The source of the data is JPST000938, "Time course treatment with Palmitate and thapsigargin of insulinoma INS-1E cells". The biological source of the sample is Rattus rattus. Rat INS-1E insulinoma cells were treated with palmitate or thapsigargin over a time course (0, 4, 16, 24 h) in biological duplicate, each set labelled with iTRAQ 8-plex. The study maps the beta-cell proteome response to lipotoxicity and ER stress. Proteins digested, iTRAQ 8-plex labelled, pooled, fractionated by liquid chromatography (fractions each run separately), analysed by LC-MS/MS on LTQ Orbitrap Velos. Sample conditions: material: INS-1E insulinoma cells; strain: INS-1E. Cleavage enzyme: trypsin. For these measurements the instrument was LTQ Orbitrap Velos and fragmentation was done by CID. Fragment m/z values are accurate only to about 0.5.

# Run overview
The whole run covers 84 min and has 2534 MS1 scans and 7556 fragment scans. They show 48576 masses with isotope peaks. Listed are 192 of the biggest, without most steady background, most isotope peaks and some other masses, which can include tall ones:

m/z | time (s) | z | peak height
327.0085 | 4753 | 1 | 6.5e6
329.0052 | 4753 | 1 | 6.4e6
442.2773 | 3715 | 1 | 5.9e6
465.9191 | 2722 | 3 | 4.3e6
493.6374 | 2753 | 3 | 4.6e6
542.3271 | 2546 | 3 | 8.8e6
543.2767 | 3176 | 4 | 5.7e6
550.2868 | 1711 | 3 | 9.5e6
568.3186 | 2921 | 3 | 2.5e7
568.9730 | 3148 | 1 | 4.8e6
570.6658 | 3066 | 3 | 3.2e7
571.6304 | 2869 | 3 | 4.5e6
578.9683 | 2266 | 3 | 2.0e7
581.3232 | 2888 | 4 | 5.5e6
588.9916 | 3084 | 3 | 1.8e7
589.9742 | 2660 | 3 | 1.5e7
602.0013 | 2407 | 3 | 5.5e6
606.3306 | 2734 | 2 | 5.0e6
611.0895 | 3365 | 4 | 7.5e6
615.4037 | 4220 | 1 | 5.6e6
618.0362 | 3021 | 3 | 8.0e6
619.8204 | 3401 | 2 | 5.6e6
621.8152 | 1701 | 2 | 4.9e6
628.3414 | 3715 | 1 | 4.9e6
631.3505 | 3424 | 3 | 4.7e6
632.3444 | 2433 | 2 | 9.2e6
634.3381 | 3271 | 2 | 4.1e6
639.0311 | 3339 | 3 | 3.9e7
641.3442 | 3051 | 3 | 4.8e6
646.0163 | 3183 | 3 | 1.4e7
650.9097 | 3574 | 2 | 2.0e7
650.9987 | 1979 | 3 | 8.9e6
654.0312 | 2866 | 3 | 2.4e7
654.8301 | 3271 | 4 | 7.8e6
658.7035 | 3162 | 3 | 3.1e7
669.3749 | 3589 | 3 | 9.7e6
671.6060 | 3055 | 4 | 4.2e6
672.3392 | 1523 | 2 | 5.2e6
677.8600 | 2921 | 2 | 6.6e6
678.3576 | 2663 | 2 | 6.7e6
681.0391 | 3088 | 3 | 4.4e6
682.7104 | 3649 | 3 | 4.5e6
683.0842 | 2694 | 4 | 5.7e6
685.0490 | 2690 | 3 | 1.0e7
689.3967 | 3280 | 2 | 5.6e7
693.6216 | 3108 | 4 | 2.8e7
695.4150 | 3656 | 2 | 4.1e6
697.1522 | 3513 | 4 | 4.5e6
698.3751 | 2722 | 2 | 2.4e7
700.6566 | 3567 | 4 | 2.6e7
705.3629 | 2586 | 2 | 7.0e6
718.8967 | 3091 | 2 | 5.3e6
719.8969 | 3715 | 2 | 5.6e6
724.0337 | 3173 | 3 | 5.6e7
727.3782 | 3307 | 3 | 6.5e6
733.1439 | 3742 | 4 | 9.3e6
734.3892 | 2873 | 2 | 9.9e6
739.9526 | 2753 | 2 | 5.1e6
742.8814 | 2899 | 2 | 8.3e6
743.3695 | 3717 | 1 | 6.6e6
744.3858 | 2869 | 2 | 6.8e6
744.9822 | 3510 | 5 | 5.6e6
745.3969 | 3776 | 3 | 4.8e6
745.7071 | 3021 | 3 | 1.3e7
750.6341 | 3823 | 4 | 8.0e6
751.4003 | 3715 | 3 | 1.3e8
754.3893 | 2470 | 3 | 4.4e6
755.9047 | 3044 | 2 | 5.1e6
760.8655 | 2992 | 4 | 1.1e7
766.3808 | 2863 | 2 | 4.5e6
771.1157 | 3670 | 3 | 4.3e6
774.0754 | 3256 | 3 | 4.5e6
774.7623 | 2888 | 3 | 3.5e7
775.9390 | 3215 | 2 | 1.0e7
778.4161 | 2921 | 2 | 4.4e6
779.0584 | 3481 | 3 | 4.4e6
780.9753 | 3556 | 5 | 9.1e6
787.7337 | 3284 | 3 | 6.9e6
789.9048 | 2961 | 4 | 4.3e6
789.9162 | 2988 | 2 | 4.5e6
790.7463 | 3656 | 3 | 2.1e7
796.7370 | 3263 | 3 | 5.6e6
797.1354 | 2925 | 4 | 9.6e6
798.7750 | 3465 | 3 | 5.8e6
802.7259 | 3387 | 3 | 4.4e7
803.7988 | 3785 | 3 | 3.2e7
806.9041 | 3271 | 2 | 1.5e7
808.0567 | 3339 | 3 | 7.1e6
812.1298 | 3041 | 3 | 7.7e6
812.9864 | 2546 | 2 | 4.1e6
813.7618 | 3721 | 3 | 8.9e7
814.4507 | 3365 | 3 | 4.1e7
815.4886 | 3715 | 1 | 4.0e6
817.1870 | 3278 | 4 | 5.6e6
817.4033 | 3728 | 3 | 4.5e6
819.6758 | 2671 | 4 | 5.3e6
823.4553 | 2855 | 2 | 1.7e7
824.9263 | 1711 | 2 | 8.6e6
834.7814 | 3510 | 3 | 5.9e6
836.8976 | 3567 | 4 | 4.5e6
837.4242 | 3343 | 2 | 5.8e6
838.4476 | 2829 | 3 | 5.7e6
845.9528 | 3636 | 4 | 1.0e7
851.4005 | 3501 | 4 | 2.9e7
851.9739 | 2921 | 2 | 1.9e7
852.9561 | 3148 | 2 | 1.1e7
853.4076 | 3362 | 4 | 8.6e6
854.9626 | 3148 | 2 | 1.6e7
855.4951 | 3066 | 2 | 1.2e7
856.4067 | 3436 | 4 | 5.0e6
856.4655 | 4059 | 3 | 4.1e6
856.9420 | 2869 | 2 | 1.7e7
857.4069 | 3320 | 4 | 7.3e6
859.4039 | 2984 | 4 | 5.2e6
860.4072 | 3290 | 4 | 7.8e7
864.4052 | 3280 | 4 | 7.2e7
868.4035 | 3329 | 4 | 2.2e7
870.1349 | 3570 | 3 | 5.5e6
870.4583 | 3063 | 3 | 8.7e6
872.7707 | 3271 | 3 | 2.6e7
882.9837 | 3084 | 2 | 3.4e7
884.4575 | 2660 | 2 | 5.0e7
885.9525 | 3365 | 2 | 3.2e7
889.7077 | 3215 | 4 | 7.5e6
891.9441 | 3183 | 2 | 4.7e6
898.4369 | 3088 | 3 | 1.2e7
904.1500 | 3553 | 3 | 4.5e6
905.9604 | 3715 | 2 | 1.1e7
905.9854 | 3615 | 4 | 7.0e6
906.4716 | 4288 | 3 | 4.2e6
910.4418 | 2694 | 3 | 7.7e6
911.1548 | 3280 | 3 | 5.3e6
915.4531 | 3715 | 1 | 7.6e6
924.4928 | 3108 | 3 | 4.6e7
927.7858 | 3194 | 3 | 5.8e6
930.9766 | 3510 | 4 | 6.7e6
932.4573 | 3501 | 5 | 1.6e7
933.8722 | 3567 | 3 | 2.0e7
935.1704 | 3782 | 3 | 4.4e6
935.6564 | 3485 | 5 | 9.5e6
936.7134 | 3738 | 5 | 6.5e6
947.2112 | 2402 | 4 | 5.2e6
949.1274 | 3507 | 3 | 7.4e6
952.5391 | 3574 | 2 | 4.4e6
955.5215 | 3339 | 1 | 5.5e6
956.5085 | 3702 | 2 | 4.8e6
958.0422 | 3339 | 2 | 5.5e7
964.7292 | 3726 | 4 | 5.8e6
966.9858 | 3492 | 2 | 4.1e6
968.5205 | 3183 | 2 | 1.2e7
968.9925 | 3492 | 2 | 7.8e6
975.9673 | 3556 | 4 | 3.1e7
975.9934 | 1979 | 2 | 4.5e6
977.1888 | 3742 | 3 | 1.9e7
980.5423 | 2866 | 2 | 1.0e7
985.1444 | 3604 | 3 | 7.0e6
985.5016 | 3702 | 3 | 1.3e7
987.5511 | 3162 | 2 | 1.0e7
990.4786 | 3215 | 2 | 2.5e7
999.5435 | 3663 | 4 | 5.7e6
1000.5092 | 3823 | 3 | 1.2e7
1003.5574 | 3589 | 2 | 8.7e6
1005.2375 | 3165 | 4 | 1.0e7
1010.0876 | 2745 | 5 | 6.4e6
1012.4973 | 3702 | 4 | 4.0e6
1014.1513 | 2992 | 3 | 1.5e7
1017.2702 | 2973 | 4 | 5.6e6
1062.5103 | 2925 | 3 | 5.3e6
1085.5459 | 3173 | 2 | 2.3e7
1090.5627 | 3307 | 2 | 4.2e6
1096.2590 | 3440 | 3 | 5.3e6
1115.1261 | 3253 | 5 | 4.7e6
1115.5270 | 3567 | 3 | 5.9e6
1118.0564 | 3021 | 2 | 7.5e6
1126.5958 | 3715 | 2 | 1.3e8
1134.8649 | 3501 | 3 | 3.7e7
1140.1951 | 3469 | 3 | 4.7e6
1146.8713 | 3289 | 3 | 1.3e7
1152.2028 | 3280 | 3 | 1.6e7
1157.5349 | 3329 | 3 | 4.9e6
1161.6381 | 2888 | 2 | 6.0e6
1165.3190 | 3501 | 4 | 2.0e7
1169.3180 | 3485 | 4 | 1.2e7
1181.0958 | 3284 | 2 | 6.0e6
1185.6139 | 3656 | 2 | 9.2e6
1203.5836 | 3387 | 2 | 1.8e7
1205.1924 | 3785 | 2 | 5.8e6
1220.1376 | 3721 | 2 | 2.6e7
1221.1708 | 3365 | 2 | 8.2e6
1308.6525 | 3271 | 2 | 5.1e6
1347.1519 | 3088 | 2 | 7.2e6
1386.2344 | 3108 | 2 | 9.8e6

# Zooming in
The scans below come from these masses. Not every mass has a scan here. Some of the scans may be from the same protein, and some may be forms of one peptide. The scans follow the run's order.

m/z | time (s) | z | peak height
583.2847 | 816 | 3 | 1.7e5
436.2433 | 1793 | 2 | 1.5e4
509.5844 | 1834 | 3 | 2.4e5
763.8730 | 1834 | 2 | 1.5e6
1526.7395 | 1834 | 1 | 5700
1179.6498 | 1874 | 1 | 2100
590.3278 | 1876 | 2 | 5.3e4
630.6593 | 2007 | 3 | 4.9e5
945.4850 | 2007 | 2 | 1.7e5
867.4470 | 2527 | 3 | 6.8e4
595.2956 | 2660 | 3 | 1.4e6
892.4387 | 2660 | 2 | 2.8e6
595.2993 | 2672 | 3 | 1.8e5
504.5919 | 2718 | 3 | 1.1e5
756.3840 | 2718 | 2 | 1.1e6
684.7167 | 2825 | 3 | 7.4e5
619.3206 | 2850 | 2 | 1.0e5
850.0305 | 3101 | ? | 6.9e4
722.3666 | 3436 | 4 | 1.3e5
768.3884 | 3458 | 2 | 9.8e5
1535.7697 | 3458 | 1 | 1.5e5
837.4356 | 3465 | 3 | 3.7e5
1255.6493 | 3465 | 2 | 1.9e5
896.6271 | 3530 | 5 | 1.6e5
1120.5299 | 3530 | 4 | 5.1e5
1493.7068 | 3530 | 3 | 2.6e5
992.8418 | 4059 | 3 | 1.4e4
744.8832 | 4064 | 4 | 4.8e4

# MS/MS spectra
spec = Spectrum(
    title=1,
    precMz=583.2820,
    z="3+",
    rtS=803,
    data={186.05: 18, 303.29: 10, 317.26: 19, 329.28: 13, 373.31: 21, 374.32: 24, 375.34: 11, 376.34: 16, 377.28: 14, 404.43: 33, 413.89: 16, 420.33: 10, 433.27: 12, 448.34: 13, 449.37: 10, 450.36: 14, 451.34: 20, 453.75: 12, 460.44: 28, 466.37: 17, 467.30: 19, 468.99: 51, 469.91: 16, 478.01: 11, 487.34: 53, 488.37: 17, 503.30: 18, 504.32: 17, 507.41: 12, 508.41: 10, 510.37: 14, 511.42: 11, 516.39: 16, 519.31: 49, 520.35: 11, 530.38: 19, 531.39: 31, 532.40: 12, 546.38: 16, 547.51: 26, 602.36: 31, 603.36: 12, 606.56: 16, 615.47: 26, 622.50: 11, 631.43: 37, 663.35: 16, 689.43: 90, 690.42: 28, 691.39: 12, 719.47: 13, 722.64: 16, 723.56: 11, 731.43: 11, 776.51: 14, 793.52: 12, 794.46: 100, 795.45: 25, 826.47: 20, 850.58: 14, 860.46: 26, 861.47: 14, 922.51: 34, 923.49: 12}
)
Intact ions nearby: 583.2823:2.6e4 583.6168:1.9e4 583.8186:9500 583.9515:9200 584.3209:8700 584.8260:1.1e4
Hits:
  (+304.21)-VDC(+57.02)DQHSDIAQR, 0.99
Fragment annotation:
m/z 794.46: b4+
m/z 689.43: y6+
m/z 487.34: y4+
m/z 468.99: y8-H2O++
m/z 519.31: b2+
m/z 631.43: b8++
m/z 922.51: b5+
m/z 404.43: b1+
m/z 602.36: y5+
m/z 690.42: y6+ isotope
m/z 615.47: y10++
m/z 795.45: b4+ isotope
m/z 374.32: y3+
m/z 826.47: y7+
m/z 530.38: b6++
m/z 488.37: y4+ isotope
m/z 376.34: a1+
m/z 413.89: y7++
m/z 923.49: b5+ isotope
m/z 603.36: y5+ isotope
m/z 622.50: b8-H2O++
m/z 520.35: b2+ isotope
m/z 478.01: y8++
m/z 303.29: y2+

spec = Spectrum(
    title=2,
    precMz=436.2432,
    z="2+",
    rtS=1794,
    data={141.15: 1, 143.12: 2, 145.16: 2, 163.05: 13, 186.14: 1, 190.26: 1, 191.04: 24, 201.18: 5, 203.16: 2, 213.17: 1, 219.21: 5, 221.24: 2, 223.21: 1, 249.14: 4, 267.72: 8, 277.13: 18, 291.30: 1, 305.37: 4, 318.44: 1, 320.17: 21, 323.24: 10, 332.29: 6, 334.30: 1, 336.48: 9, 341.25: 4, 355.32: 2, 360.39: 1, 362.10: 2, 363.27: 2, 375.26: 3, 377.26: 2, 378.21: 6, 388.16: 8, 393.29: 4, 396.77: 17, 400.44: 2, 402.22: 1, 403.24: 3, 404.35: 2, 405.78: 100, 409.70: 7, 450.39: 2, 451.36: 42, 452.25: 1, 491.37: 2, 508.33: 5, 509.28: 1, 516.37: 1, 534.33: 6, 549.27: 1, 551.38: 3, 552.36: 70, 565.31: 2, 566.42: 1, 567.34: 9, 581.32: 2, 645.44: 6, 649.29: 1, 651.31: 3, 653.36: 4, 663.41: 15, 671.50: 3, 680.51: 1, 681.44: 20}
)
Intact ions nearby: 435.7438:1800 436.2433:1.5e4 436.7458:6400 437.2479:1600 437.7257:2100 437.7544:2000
Hits: unassigned

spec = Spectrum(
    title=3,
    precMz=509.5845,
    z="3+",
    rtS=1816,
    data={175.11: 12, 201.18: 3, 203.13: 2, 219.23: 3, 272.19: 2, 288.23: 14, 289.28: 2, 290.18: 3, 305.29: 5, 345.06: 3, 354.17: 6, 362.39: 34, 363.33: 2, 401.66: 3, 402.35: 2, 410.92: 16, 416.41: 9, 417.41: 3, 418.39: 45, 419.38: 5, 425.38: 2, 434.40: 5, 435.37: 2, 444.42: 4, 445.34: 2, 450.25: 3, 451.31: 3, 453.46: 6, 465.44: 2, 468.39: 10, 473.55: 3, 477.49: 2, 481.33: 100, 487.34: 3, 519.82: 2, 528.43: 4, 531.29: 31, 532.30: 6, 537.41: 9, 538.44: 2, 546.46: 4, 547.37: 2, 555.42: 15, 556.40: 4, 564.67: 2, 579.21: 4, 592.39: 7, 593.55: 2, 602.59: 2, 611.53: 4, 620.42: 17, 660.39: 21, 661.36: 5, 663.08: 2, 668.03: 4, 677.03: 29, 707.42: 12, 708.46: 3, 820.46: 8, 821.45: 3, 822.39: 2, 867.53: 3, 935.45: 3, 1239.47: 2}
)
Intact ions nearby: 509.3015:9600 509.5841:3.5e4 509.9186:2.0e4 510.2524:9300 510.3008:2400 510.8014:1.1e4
Hits:
  (+304.21)-LSSDC(+57.02)EDQIR, 0.99
Fragment annotation:
m/z 418.39: b1+
m/z 531.29: y4+
m/z 677.03: b9++
m/z 660.39: y5+
m/z 620.42: b8++
m/z 410.92: y6++
m/z 555.42: y9++
m/z 288.23: y2+
m/z 175.11: y1+
m/z 707.42: b4+
m/z 468.39: y7++
m/z 416.41: y3+
m/z 820.46: y6+
m/z 592.39: b3+
m/z 532.30: y4+ isotope
m/z 661.36: y5+ isotope
m/z 434.40: b5++
m/z 419.38: b1+ isotope
m/z 708.46: b4+ isotope
m/z 417.41: y3+ isotope
m/z 935.45: y7+
m/z 487.34: b2-H2O+
m/z 867.53: b5+
m/z 821.45: y6+ isotope
m/z 1239.47: b8+
m/z 593.55: b3+ isotope

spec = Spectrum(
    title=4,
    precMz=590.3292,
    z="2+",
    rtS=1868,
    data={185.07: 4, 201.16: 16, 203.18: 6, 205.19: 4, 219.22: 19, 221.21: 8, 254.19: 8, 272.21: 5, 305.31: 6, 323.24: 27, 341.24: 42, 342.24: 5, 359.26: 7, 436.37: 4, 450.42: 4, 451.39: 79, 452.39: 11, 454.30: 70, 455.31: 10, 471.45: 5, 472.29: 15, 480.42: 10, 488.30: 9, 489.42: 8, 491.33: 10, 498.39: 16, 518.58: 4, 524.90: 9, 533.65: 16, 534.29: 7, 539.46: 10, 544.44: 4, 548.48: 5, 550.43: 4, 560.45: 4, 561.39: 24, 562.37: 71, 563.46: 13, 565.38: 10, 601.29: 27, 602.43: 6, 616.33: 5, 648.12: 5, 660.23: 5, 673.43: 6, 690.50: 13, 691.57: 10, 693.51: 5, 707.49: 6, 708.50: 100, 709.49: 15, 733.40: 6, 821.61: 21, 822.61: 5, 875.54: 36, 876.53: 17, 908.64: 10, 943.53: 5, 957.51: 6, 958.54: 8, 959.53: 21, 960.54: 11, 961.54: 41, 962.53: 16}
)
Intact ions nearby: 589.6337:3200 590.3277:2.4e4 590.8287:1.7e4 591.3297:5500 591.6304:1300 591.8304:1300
Hits:
  (+42.01)-AASSLEQK(+304.21), 0.99
Fragment annotation:
m/z 708.50: y3+
m/z 451.39: y1+
m/z 454.30: b5-H2O+
m/z 341.24: b4-H2O+
m/z 601.29: b6+
m/z 561.39: y2-H2O+
m/z 821.61: y4+
m/z 498.39: y6++
m/z 709.49: y3+ isotope
m/z 472.29: b5+
m/z 690.50: y3-H2O+
m/z 452.39: y1+ isotope
m/z 908.64: y5+
m/z 455.31: b5-H2O+ isotope
m/z 524.90: y7-H2O++
m/z 254.19: b3-H2O+
m/z 359.26: b4+
m/z 602.43: b6+ isotope
m/z 272.21: b3+
m/z 822.61: y4+ isotope
m/z 185.07: b2+

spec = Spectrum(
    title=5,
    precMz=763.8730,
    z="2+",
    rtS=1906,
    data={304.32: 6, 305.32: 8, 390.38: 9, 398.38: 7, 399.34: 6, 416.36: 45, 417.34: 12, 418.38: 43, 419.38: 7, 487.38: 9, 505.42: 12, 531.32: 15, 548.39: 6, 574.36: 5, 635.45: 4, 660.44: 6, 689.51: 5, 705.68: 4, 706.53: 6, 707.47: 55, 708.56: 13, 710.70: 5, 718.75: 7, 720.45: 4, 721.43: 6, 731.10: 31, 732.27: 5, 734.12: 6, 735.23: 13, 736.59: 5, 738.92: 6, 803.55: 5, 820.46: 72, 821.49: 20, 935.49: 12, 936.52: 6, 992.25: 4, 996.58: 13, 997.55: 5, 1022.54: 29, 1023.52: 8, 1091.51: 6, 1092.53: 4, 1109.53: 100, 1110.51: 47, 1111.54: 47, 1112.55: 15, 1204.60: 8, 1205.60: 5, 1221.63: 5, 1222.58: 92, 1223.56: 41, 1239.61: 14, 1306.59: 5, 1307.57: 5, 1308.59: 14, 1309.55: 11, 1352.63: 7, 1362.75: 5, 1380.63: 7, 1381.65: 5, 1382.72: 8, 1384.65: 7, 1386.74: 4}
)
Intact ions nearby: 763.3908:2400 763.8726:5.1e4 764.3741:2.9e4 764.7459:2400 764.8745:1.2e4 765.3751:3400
Same neutral mass as scan 3, at another charge, but 2 min later. Shared peaks include that scan's b1+, b4+, b8+, y3+, y4+, y5+, y6+ and y7+.
Hits:
  (+304.21)-LSSDC(+57.02)EDQIR, 0.99
Fragment annotation:
m/z 1109.53: y9+
m/z 1222.58: b8-NH3+
m/z 820.46: y6+
m/z 707.47: b4+
m/z 1111.54: b7+
m/z 1110.51: y9+ isotope
m/z 416.36: y3+
m/z 418.38: b1+
m/z 1223.56: b8-NH3+ isotope
m/z 1022.54: y8+
m/z 821.49: y6+ isotope
m/z 1112.55: b7+ isotope
m/z 531.32: y4+
m/z 1239.61: b8+
m/z 996.58: b6+
m/z 708.56: b4+ isotope
m/z 935.49: y7+
m/z 417.34: y3+ isotope
m/z 505.42: b2+
m/z 390.38: a1+
m/z 487.38: b2-H2O+
m/z 1023.52: y8+ isotope
m/z 419.38: b1+ isotope
m/z 1352.63: b9+
m/z 398.38: y3-H2O+
m/z 660.44: y5+
m/z 936.52: y7+ isotope
m/z 1091.51: y9-H2O+
m/z 997.55: b6+ isotope
m/z 574.36: b3-H2O+
m/z 1221.63: b8-H2O+
m/z 689.51: b4-H2O+

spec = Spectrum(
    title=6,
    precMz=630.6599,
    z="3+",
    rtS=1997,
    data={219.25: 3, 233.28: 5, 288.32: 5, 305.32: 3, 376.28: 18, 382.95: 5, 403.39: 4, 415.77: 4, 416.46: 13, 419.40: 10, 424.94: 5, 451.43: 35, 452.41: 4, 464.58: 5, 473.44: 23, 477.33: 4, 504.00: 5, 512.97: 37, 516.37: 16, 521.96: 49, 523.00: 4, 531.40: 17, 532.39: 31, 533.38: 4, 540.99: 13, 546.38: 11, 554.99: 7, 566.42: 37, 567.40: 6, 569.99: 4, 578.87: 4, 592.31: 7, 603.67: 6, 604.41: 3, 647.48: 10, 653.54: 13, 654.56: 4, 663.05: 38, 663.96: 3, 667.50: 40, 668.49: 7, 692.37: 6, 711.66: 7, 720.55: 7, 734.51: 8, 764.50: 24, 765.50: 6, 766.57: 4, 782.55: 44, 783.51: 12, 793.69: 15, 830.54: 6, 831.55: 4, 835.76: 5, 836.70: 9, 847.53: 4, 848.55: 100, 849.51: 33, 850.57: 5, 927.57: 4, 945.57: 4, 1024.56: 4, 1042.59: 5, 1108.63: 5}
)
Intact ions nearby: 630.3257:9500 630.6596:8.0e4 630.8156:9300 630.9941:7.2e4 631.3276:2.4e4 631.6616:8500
Hits:
  (+304.21)-NIDSNPYDTDK(+304.21), 0.99
Fragment annotation:
m/z 848.55: b5+
m/z 521.96: y6++
m/z 782.55: y4+
m/z 667.50: y3+
m/z 663.05: b9++
m/z 566.42: y2+
m/z 512.97: y6-H2O++
m/z 451.43: y1+
m/z 849.51: b5+ isotope
m/z 532.39: b2+
m/z 764.50: y4-H2O+
m/z 473.44: y5++ or b6++
m/z 783.51: y4+ isotope
m/z 647.48: b3+
m/z 419.40: b1+
m/z 734.51: b4+
m/z 720.55: b10++
m/z 668.49: y3+ isotope
m/z 554.99: b7++
m/z 567.40: y2+ isotope
m/z 830.54: b5-H2O+
m/z 424.94: b5++
m/z 1042.59: y6+
m/z 1108.63: b7+
m/z 533.38: b2+ isotope
m/z 415.77: b5-H2O++
m/z 452.41: y1+ isotope
m/z 578.87: y7++

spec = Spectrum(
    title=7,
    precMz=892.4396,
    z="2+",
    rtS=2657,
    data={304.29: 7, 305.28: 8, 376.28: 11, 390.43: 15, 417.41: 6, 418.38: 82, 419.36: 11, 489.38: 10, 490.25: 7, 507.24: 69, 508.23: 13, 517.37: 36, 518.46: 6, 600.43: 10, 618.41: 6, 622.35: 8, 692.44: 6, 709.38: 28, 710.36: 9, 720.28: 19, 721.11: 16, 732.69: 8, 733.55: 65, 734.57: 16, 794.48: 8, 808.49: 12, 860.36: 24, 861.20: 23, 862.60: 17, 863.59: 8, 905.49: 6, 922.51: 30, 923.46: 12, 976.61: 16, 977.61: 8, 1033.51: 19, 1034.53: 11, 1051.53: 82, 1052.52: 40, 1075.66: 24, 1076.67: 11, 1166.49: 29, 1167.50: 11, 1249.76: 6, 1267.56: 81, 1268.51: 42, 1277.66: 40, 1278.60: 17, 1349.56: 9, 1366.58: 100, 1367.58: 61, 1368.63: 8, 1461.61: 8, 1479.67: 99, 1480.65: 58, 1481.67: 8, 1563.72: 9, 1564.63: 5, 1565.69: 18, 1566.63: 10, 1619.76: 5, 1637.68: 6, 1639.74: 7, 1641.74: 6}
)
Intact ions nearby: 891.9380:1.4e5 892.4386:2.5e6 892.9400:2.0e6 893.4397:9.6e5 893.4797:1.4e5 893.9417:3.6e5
Hits:
  (+304.21)-LVTDENVSDNW(+31.99)R, 0.85
  anything else, 0.15
Fragment annotation:
m/z 1366.58: y11+
m/z 418.38: b1+
m/z 1051.53: y8+
m/z 1267.56: y10+
m/z 507.24: y3+
m/z 733.55: b4+
m/z 1367.58: y11+ isotope
m/z 1268.51: y10+ isotope
m/z 1052.52: y8+ isotope
m/z 1277.66: b9+
m/z 517.37: b2+
m/z 922.51: y7+
m/z 1166.49: y9+
m/z 709.38: y5+
m/z 1075.66: b7+
m/z 1033.51: y8-H2O+
m/z 1278.60: b9+ isotope
m/z 862.60: b5+
m/z 976.61: b6+
m/z 734.57: b4+ isotope
m/z 390.43: a1+
m/z 508.23: y3+ isotope
m/z 923.46: y7+ isotope
m/z 808.49: y6+
m/z 419.36: b1+ isotope
m/z 376.28: y2-NH3+
m/z 1167.50: y9+ isotope
m/z 1076.67: b7+ isotope
m/z 489.38: a2+ or y3-H2O+
m/z 600.43: b3-H2O+
m/z 1349.56: y11-NH3+
m/z 710.36: y5+ isotope
m/z 622.35: y4+
m/z 863.59: b5+ isotope
m/z 977.61: b6+ isotope
m/z 1249.76: a9+
m/z 618.41: b3+
m/z 905.49: y7-NH3+
m/z 518.46: b2+ isotope
m/z 692.44: y5-NH3+

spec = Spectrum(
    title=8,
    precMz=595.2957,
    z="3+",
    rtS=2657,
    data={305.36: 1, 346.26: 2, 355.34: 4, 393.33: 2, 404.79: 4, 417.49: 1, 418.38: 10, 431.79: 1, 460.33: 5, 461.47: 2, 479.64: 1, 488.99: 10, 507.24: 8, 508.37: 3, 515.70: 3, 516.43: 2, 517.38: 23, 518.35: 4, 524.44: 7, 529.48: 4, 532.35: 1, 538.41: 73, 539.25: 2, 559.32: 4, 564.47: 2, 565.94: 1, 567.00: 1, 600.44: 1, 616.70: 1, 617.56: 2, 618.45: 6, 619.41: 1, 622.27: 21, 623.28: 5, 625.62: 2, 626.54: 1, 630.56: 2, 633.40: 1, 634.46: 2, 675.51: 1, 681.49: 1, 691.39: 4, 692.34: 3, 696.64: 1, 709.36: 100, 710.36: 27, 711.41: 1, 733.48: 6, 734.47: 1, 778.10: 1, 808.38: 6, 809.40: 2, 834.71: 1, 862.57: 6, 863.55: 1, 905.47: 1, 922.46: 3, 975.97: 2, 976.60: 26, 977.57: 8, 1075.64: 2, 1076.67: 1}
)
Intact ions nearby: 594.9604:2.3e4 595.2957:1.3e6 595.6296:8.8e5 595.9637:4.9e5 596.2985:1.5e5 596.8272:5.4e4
Same neutral mass as scan 7, in a different charge state and at about the same time. Shared peaks include that scan's b4+, b5+, b6+, y3+, y4+, y5+, y6+ and y7+.
Hits:
  (+304.21)-LVTDENVSDNW(+31.99)R, 0.85
  anything else, 0.15
Fragment annotation:
m/z 709.36: y5+
m/z 538.41: b7++
m/z 710.36: y5+ isotope
m/z 976.60: b6+
m/z 517.38: b2+
m/z 622.27: y4+
m/z 418.38: b1+
m/z 488.99: b6++
m/z 507.24: y3+
m/z 977.57: b6+ isotope
m/z 808.38: y6+
m/z 733.48: b4+
m/z 862.57: b5+
m/z 618.45: b3+
m/z 623.28: y4+ isotope
m/z 404.79: y6++
m/z 691.39: y5-H2O+
m/z 529.48: b7-H2O++
m/z 518.35: b2+ isotope
m/z 355.34: y5++
m/z 508.37: y3+ isotope
m/z 922.46: y7+
m/z 809.40: y6+ isotope
m/z 393.33: y2+
m/z 734.47: b4+ isotope
m/z 863.55: b5+ isotope
m/z 619.41: b3+ isotope

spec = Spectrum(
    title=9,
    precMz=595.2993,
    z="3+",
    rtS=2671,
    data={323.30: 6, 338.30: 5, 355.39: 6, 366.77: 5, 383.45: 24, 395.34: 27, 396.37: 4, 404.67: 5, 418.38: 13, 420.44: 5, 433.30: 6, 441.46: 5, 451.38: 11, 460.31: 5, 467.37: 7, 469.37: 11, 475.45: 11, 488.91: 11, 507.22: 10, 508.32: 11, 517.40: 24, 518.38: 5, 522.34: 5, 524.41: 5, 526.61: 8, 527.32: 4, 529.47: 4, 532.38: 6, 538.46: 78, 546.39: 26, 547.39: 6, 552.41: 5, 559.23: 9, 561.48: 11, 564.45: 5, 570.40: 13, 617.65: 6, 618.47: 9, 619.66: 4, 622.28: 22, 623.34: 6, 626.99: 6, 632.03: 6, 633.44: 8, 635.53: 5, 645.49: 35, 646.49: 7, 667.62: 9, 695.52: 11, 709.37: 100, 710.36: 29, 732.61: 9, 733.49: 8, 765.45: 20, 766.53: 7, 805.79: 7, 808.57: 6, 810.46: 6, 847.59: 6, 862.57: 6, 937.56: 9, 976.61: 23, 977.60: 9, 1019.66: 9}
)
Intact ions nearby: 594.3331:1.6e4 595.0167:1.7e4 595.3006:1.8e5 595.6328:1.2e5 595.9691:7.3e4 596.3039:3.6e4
Same precursor as scan 8 and at about the same time. The peaks in common include that scan's b5+, b6+, b6++, b7++, y3+, y4+, y5+ and y6++.
Hits:
  (+304.21)-LVTDENVSDNW(+31.99)R, 0.85
  anything else, 0.15
Fragment annotation:
m/z 709.37: y5+
m/z 538.46: b7++
m/z 710.36: y5+ isotope
m/z 517.40: b2+
m/z 976.61: b6+
m/z 622.28: y4+
m/z 418.38: b1+
m/z 488.91: b6++
m/z 507.22: y3+
m/z 977.60: b6+ isotope
m/z 618.47: b3+
m/z 526.61: y8++
m/z 623.34: y4+ isotope
m/z 862.57: b5+
m/z 518.38: b2+ isotope
m/z 404.67: y6++
m/z 619.66: b3+ isotope

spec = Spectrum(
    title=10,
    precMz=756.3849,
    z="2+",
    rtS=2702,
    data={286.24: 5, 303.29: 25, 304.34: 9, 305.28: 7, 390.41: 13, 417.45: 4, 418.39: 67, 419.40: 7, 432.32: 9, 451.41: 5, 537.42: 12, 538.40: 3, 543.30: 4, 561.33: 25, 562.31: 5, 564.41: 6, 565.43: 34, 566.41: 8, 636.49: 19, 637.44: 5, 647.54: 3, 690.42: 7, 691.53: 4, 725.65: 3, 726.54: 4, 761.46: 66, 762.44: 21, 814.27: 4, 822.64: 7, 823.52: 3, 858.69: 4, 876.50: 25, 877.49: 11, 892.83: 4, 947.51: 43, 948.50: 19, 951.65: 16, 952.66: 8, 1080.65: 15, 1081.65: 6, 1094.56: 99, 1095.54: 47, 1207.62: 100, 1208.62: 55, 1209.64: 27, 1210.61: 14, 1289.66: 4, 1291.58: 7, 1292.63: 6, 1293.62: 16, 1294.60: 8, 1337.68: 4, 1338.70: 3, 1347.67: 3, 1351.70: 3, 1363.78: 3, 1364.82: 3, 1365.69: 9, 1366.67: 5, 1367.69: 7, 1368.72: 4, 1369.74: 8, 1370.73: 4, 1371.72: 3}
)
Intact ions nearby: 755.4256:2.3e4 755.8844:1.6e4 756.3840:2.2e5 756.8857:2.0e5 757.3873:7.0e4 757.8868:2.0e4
Hits:
  (+304.21)-LFADAEEEQR, 0.99
Fragment annotation:
m/z 1094.56: y9+
m/z 418.39: b1+
m/z 761.46: y6+
m/z 1095.54: y9+ isotope
m/z 947.51: y8+
m/z 565.43: b2+
m/z 561.33: y4+
m/z 303.29: y2+
m/z 876.50: y7+
m/z 762.44: y6+ isotope
m/z 948.50: y8+ isotope
m/z 636.49: b3+
m/z 951.65: b6+
m/z 1080.65: b7+
m/z 390.41: a1+
m/z 537.42: a2+
m/z 877.49: y7+ isotope
m/z 432.32: y3+
m/z 566.41: b2+ isotope
m/z 952.66: b6+ isotope
m/z 690.42: y5+
m/z 419.40: b1+ isotope
m/z 822.64: b5+
m/z 1081.65: b7+ isotope
m/z 562.31: y4+ isotope
m/z 637.44: b3+ isotope
m/z 286.24: y2-NH3+
m/z 543.30: y4-H2O+
m/z 1337.68: b9+
m/z 823.52: b5+ isotope
m/z 1338.70: b9+ isotope

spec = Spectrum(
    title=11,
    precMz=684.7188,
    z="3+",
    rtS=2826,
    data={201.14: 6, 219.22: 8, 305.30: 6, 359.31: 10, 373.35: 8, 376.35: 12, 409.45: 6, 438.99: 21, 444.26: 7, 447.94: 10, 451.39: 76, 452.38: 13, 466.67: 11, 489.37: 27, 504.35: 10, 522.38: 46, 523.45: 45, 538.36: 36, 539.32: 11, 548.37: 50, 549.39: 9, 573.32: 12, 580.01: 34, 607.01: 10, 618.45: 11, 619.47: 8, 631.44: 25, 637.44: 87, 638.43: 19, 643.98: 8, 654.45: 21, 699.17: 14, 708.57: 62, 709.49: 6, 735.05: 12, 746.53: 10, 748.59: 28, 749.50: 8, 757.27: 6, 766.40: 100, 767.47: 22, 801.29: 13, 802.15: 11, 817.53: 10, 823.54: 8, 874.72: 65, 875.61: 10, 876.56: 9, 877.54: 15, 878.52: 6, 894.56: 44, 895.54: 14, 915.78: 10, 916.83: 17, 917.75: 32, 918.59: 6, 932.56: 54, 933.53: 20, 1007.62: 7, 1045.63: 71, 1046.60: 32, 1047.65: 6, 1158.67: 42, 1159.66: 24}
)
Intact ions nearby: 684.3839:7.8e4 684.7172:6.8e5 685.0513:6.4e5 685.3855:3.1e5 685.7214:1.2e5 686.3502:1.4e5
Hits:
  (+304.21)-AIEQADLLQEDAK(+304.21), 0.99
Fragment annotation:
m/z 766.40: y4+
m/z 637.44: y3+
m/z 451.39: y1+
m/z 1045.63: b7+
m/z 708.57: b10++
m/z 932.56: b6+
m/z 522.38: y2+
m/z 894.56: y5+
m/z 1158.67: b8+
m/z 580.01: b8++
m/z 1046.60: b7+ isotope
m/z 489.37: b2+
m/z 1159.66: b8+ isotope
m/z 767.47: y4+ isotope
m/z 933.53: b6+ isotope
m/z 638.43: y3+ isotope
m/z 877.54: y5-NH3+
m/z 895.54: y5+ isotope
m/z 452.38: y1+ isotope
m/z 376.35: b1+
m/z 618.45: b3+
m/z 466.67: b6++
m/z 817.53: b5+
m/z 746.53: b4+
m/z 447.94: y5++
m/z 504.35: y6++ or y2-H2O+
m/z 643.98: b9++
m/z 1007.62: y6+
m/z 409.45: b5++
m/z 878.52: y5-NH3+ isotope

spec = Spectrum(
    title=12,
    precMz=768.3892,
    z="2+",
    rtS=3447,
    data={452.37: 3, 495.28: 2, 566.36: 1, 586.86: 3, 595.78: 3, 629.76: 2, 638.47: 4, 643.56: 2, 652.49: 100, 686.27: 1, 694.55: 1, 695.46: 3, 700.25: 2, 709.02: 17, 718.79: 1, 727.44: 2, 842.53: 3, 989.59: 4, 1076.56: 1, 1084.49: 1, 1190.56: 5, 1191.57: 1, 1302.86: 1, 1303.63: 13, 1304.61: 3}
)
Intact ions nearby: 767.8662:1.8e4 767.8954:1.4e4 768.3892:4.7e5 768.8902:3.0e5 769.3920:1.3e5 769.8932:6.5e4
Hits:
  (+304.21)-FNEFM(+15.99)SNILT, 0.90
Fragment annotation:
m/z 1303.63: b8+
m/z 1190.56: b7+
m/z 989.59: b5+
m/z 842.53: b4+
m/z 695.46: b3+
m/z 452.37: b1+
m/z 1304.61: b8+ isotope
m/z 566.36: b2+
m/z 1076.56: b6+
m/z 1191.57: b7+ isotope

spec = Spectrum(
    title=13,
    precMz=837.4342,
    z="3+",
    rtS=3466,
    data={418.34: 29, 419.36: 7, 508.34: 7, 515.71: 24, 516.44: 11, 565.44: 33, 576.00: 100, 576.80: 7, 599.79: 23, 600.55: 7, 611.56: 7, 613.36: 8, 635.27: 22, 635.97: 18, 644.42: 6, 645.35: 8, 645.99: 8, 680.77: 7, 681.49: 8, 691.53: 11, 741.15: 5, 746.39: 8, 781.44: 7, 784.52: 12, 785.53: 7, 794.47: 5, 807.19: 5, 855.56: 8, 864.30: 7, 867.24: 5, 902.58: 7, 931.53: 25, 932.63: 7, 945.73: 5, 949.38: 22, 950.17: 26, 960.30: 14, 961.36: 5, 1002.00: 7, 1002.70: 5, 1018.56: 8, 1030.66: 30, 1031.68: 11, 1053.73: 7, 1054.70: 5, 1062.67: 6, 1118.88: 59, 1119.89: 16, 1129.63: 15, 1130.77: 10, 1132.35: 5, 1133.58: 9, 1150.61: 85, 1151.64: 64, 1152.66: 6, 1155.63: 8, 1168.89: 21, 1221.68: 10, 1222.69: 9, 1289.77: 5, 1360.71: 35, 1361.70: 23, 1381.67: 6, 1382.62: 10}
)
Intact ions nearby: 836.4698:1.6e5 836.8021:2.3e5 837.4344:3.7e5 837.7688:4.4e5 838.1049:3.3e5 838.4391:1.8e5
Hits:
  (+304.21)-LPADTEVVC(+57.02)APPTAYIDFAR, 0.99
Fragment annotation:
m/z 576.00: y10++
m/z 1150.61: y10+
m/z 1151.64: y10+ isotope
m/z 1360.71: b10+
m/z 565.44: b8++
m/z 1030.66: b7+
m/z 418.34: b1+
m/z 931.53: b6+
m/z 1361.70: b10+ isotope
m/z 1168.89: b19++
m/z 1129.63: b8+
m/z 784.52: y6+ or b5-H2O+
m/z 691.53: y12++
m/z 1031.68: b7+ isotope
m/z 1221.68: y11+
m/z 1130.77: b8+ isotope
m/z 1222.69: y11+ isotope
m/z 645.35: b9++
m/z 932.63: b6+ isotope
m/z 611.56: y11++
m/z 781.44: y14-H2O++
m/z 419.36: b1+ isotope
m/z 508.34: y4+
m/z 1002.00: b16++
m/z 1381.67: y12+
m/z 1289.77: b9+
m/z 741.15: y13++
m/z 945.73: b15++

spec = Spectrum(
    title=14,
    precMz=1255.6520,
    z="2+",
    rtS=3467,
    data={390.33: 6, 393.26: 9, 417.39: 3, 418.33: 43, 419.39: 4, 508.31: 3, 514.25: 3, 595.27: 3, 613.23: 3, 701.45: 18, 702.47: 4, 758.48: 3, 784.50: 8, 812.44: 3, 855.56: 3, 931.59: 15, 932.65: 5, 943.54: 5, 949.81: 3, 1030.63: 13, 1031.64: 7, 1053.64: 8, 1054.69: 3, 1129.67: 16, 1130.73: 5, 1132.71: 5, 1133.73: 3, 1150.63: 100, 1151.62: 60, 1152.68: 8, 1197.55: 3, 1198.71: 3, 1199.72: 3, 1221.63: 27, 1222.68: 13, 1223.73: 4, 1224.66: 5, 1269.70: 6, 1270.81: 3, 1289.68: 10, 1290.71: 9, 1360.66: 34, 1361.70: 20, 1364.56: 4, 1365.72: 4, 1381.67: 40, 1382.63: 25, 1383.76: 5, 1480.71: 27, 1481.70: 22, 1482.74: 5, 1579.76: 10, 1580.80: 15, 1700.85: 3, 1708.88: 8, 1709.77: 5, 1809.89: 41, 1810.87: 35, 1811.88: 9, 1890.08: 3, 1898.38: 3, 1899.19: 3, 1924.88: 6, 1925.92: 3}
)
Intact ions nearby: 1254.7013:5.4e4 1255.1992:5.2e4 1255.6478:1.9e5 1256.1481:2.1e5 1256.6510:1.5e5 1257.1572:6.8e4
The same neutral mass as scan 13, in a different charge state and at about the same time. Shared peaks include that scan's b7+, b8+, b9+, b10+, y4+, y10+, y11+ and y12+.
Hits:
  (+304.21)-LPADTEVVC(+57.02)APPTAYIDFAR, 0.99
Fragment annotation:
m/z 1150.63: y10+
m/z 1151.62: y10+ isotope
m/z 418.33: b1+
m/z 1809.89: y16+
m/z 1381.67: y12+
m/z 1810.87: y16+ isotope
m/z 1360.66: b10+
m/z 1480.71: y13+
m/z 1221.63: y11+
m/z 1382.63: y12+ isotope
m/z 1481.70: y13+ isotope
m/z 1361.70: b10+ isotope
m/z 701.45: b4+
m/z 1129.67: b8+
m/z 931.59: b6+
m/z 1030.63: b7+
m/z 1222.68: y11+ isotope
m/z 1579.76: y14+
m/z 1289.68: b9+
m/z 1290.71: b9+ isotope
m/z 393.26: y3+
m/z 1053.64: y9+
m/z 1708.88: y15+
m/z 784.50: b5-H2O+ or y6+
m/z 1031.64: b7+ isotope
m/z 1924.88: y17+
m/z 390.33: a1+
m/z 1709.77: y15+ isotope
m/z 1132.71: y10-H2O+
m/z 1130.73: b8+ isotope
m/z 932.65: b6+ isotope
m/z 1364.56: y12-NH3+
m/z 1365.72: y12-NH3+ isotope
m/z 702.47: b4+ isotope
m/z 419.39: b1+ isotope
m/z 1054.69: y9+ isotope
m/z 1925.92: y17+ isotope
m/z 508.31: y4+
m/z 855.56: y7+
m/z 1133.73: y10-H2O+ isotope
m/z 1890.08: b15+

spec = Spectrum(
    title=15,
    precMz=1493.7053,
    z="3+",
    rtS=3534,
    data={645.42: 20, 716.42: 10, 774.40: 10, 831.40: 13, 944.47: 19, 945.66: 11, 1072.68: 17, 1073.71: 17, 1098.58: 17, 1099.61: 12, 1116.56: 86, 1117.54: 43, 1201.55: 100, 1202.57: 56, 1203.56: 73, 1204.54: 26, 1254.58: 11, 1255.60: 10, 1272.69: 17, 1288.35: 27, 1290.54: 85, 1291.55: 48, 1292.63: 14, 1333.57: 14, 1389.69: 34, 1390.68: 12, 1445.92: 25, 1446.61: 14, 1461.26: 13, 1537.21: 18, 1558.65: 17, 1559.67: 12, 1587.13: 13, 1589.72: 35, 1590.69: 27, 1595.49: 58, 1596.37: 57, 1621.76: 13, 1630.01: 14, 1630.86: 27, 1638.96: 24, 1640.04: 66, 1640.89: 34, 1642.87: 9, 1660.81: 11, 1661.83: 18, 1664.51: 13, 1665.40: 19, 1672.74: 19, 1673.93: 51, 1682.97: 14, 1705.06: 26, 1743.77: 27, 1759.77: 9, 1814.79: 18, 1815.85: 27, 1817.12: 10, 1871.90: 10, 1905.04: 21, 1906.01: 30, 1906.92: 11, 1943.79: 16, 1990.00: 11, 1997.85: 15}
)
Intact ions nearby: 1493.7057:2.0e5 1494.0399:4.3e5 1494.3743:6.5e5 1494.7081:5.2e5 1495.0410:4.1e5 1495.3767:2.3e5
Hits:
  (+304.21)-M(+15.99)YTDIQEPM(+15.99)LNAAQEQFGGNPFASLVSSPSSAEGTQPSR, 0.99
Fragment annotation:
m/z 1201.55: b7+
m/z 1116.56: y11+
m/z 1290.54: y13+
m/z 1203.56: y12+
m/z 1640.04: y32++
m/z 1595.49: b26++
m/z 1202.57: b7+ isotope
m/z 1291.55: y13+ isotope
m/z 1117.54: y11+ isotope
m/z 1589.72: y16+
m/z 1389.69: y14+
m/z 1906.01: y19+ isotope
m/z 1590.69: y16+ isotope
m/z 1288.35: b20++
m/z 1743.77: b12+
m/z 1815.85: y35-H2O++
m/z 1445.92: b23++
m/z 1638.96: b27++
m/z 1905.04: y19+
m/z 645.42: y6+
m/z 1672.74: b11+
m/z 944.47: b5+
m/z 1814.79: b13+
m/z 1558.65: b10+
m/z 1098.58: y11-H2O+
m/z 1333.57: y26++
m/z 1630.01: b27-H2O++
m/z 1461.26: y29++
m/z 831.40: b4+
m/z 1559.67: b10+ isotope
m/z 1099.61: y11-H2O+ isotope
m/z 1390.68: y14+ isotope
m/z 945.66: b5+ isotope
m/z 1660.81: y17+
m/z 716.42: b3+
m/z 774.40: y7+
m/z 1642.87: y17-H2O+

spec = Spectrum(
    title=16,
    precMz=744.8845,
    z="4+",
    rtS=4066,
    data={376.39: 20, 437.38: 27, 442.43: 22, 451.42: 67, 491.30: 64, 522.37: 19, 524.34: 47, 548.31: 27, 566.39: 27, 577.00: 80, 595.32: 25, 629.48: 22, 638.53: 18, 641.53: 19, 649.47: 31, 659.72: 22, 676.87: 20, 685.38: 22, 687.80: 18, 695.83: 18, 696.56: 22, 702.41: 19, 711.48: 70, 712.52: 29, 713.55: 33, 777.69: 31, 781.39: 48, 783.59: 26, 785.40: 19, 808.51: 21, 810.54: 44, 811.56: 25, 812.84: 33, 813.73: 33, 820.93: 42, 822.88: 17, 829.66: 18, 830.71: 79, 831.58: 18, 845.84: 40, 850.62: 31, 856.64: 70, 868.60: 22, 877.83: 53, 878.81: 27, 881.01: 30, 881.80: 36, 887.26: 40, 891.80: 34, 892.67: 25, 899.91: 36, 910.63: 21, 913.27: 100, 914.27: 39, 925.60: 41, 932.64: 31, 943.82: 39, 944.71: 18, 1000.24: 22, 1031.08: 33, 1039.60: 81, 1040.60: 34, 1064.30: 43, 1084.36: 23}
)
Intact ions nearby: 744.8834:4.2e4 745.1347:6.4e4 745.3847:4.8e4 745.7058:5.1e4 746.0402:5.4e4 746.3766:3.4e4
Hits:
  (+304.21)-ADGYVDNLAEAVDLLLQHM(+15.99)DK(+304.21) with a sodium ion in place of a proton (+21.982 Da); the site is not settled, 0.85
  anything else, 0.15
Fragment annotation:
m/z 913.27: y13++
m/z 1039.60: b7+
m/z 830.71: b13++
m/z 711.48: b4+
m/z 451.42: y1+
m/z 491.30: b2+
m/z 877.83: y12++
m/z 810.54: b5+
m/z 1064.30: b17++
m/z 925.60: b6+
m/z 887.26: b14++
m/z 943.82: b15++
m/z 1040.60: b7+ isotope
m/z 713.55: y3+
m/z 777.69: y10++
m/z 850.62: y4+
m/z 548.31: b3+
m/z 566.39: y2+
m/z 811.56: b5+ isotope
m/z 1084.36: y16++
m/z 1000.24: b16++
m/z 659.72: y8++
m/z 376.39: b1+
m/z 676.87: b10++
m/z 829.66: y19+++

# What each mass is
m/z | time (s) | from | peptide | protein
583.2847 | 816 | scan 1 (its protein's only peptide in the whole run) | (+304.21)-VDC(+57.02)DQHSDIAQR | Erp44 (rests on one peptide)
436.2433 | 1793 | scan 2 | no label | -
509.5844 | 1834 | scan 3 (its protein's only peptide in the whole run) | (+304.21)-LSSDC(+57.02)EDQIR | Glg1 (rests on one peptide)
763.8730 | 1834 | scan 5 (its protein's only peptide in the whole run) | (+304.21)-LSSDC(+57.02)EDQIR | Glg1 (rests on one peptide)
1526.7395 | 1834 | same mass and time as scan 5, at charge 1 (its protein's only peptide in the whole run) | (+304.21)-LSSDC(+57.02)EDQIR | Glg1 (rests on one peptide)
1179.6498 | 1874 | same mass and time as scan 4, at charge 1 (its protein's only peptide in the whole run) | (+42.01)-AASSLEQK(+304.21) | Map2k7 (rests on one peptide)
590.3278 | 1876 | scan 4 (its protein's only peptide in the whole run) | (+42.01)-AASSLEQK(+304.21) | Map2k7 (rests on one peptide)
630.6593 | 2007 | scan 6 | (+304.21)-NIDSNPYDTDK(+304.21) | Nsf
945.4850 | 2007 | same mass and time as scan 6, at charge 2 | (+304.21)-NIDSNPYDTDK(+304.21) | Nsf
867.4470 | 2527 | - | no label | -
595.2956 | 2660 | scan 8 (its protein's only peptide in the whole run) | (+304.21)-LVTDENVSDNW(+31.99)R | Acp1 (rests on one peptide)
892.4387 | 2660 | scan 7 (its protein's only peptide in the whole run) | (+304.21)-LVTDENVSDNW(+31.99)R | Acp1 (rests on one peptide)
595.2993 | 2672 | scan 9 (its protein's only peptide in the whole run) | (+304.21)-LVTDENVSDNW(+31.99)R | Acp1 (rests on one peptide)
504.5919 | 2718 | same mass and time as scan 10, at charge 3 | (+304.21)-LFADAEEEQR | Nsf
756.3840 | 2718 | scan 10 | (+304.21)-LFADAEEEQR | Nsf
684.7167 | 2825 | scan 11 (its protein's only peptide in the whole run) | (+304.21)-AIEQADLLQEDAK(+304.21) | Ap1s2 (rests on one peptide)
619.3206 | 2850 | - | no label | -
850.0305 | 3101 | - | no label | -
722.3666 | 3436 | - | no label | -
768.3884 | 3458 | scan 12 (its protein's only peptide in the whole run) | (+304.21)-FNEFM(+15.99)SNILT | Pip4k2b (rests on one peptide)
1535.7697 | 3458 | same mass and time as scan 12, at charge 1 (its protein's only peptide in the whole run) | (+304.21)-FNEFM(+15.99)SNILT | Pip4k2b (rests on one peptide)
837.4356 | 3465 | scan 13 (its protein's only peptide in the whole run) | (+304.21)-LPADTEVVC(+57.02)APPTAYIDFAR | Tpi1 (rests on one peptide)
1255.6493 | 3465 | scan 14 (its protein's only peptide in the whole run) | (+304.21)-LPADTEVVC(+57.02)APPTAYIDFAR | Tpi1 (rests on one peptide)
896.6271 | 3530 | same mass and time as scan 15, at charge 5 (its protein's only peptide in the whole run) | (+304.21)-M(+15.99)YTDIQEPM(+15.99)LNAAQEQFGGNPFASLVSSPSSAEGTQPSR | Ubqln1 (rests on one peptide)
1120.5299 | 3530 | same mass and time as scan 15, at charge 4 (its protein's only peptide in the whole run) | (+304.21)-M(+15.99)YTDIQEPM(+15.99)LNAAQEQFGGNPFASLVSSPSSAEGTQPSR | Ubqln1 (rests on one peptide)
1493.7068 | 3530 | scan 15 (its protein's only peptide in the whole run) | (+304.21)-M(+15.99)YTDIQEPM(+15.99)LNAAQEQFGGNPFASLVSSPSSAEGTQPSR | Ubqln1 (rests on one peptide)
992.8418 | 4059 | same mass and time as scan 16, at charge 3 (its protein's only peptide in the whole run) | (+304.21)-ADGYVDNLAEAVDLLLQHM(+15.99)DK(+304.21) + a sodium ion in place of a proton (+21.982 Da) (site open) | Lhpp (rests on one peptide)
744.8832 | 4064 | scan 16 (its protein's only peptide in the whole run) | (+304.21)-ADGYVDNLAEAVDLLLQHM(+15.99)DK(+304.21) with a sodium ion in place of a proton (+21.982 Da) (unlocalised) | Lhpp (rests on one peptide)

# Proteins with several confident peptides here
- Scans 6 and 10: 2 peptides of Vesicle-fusing ATPase (Nsf, Q9QUL6, Rattus norvegicus). These scans cover residues 106-116 and 305-314 of its 744 residues.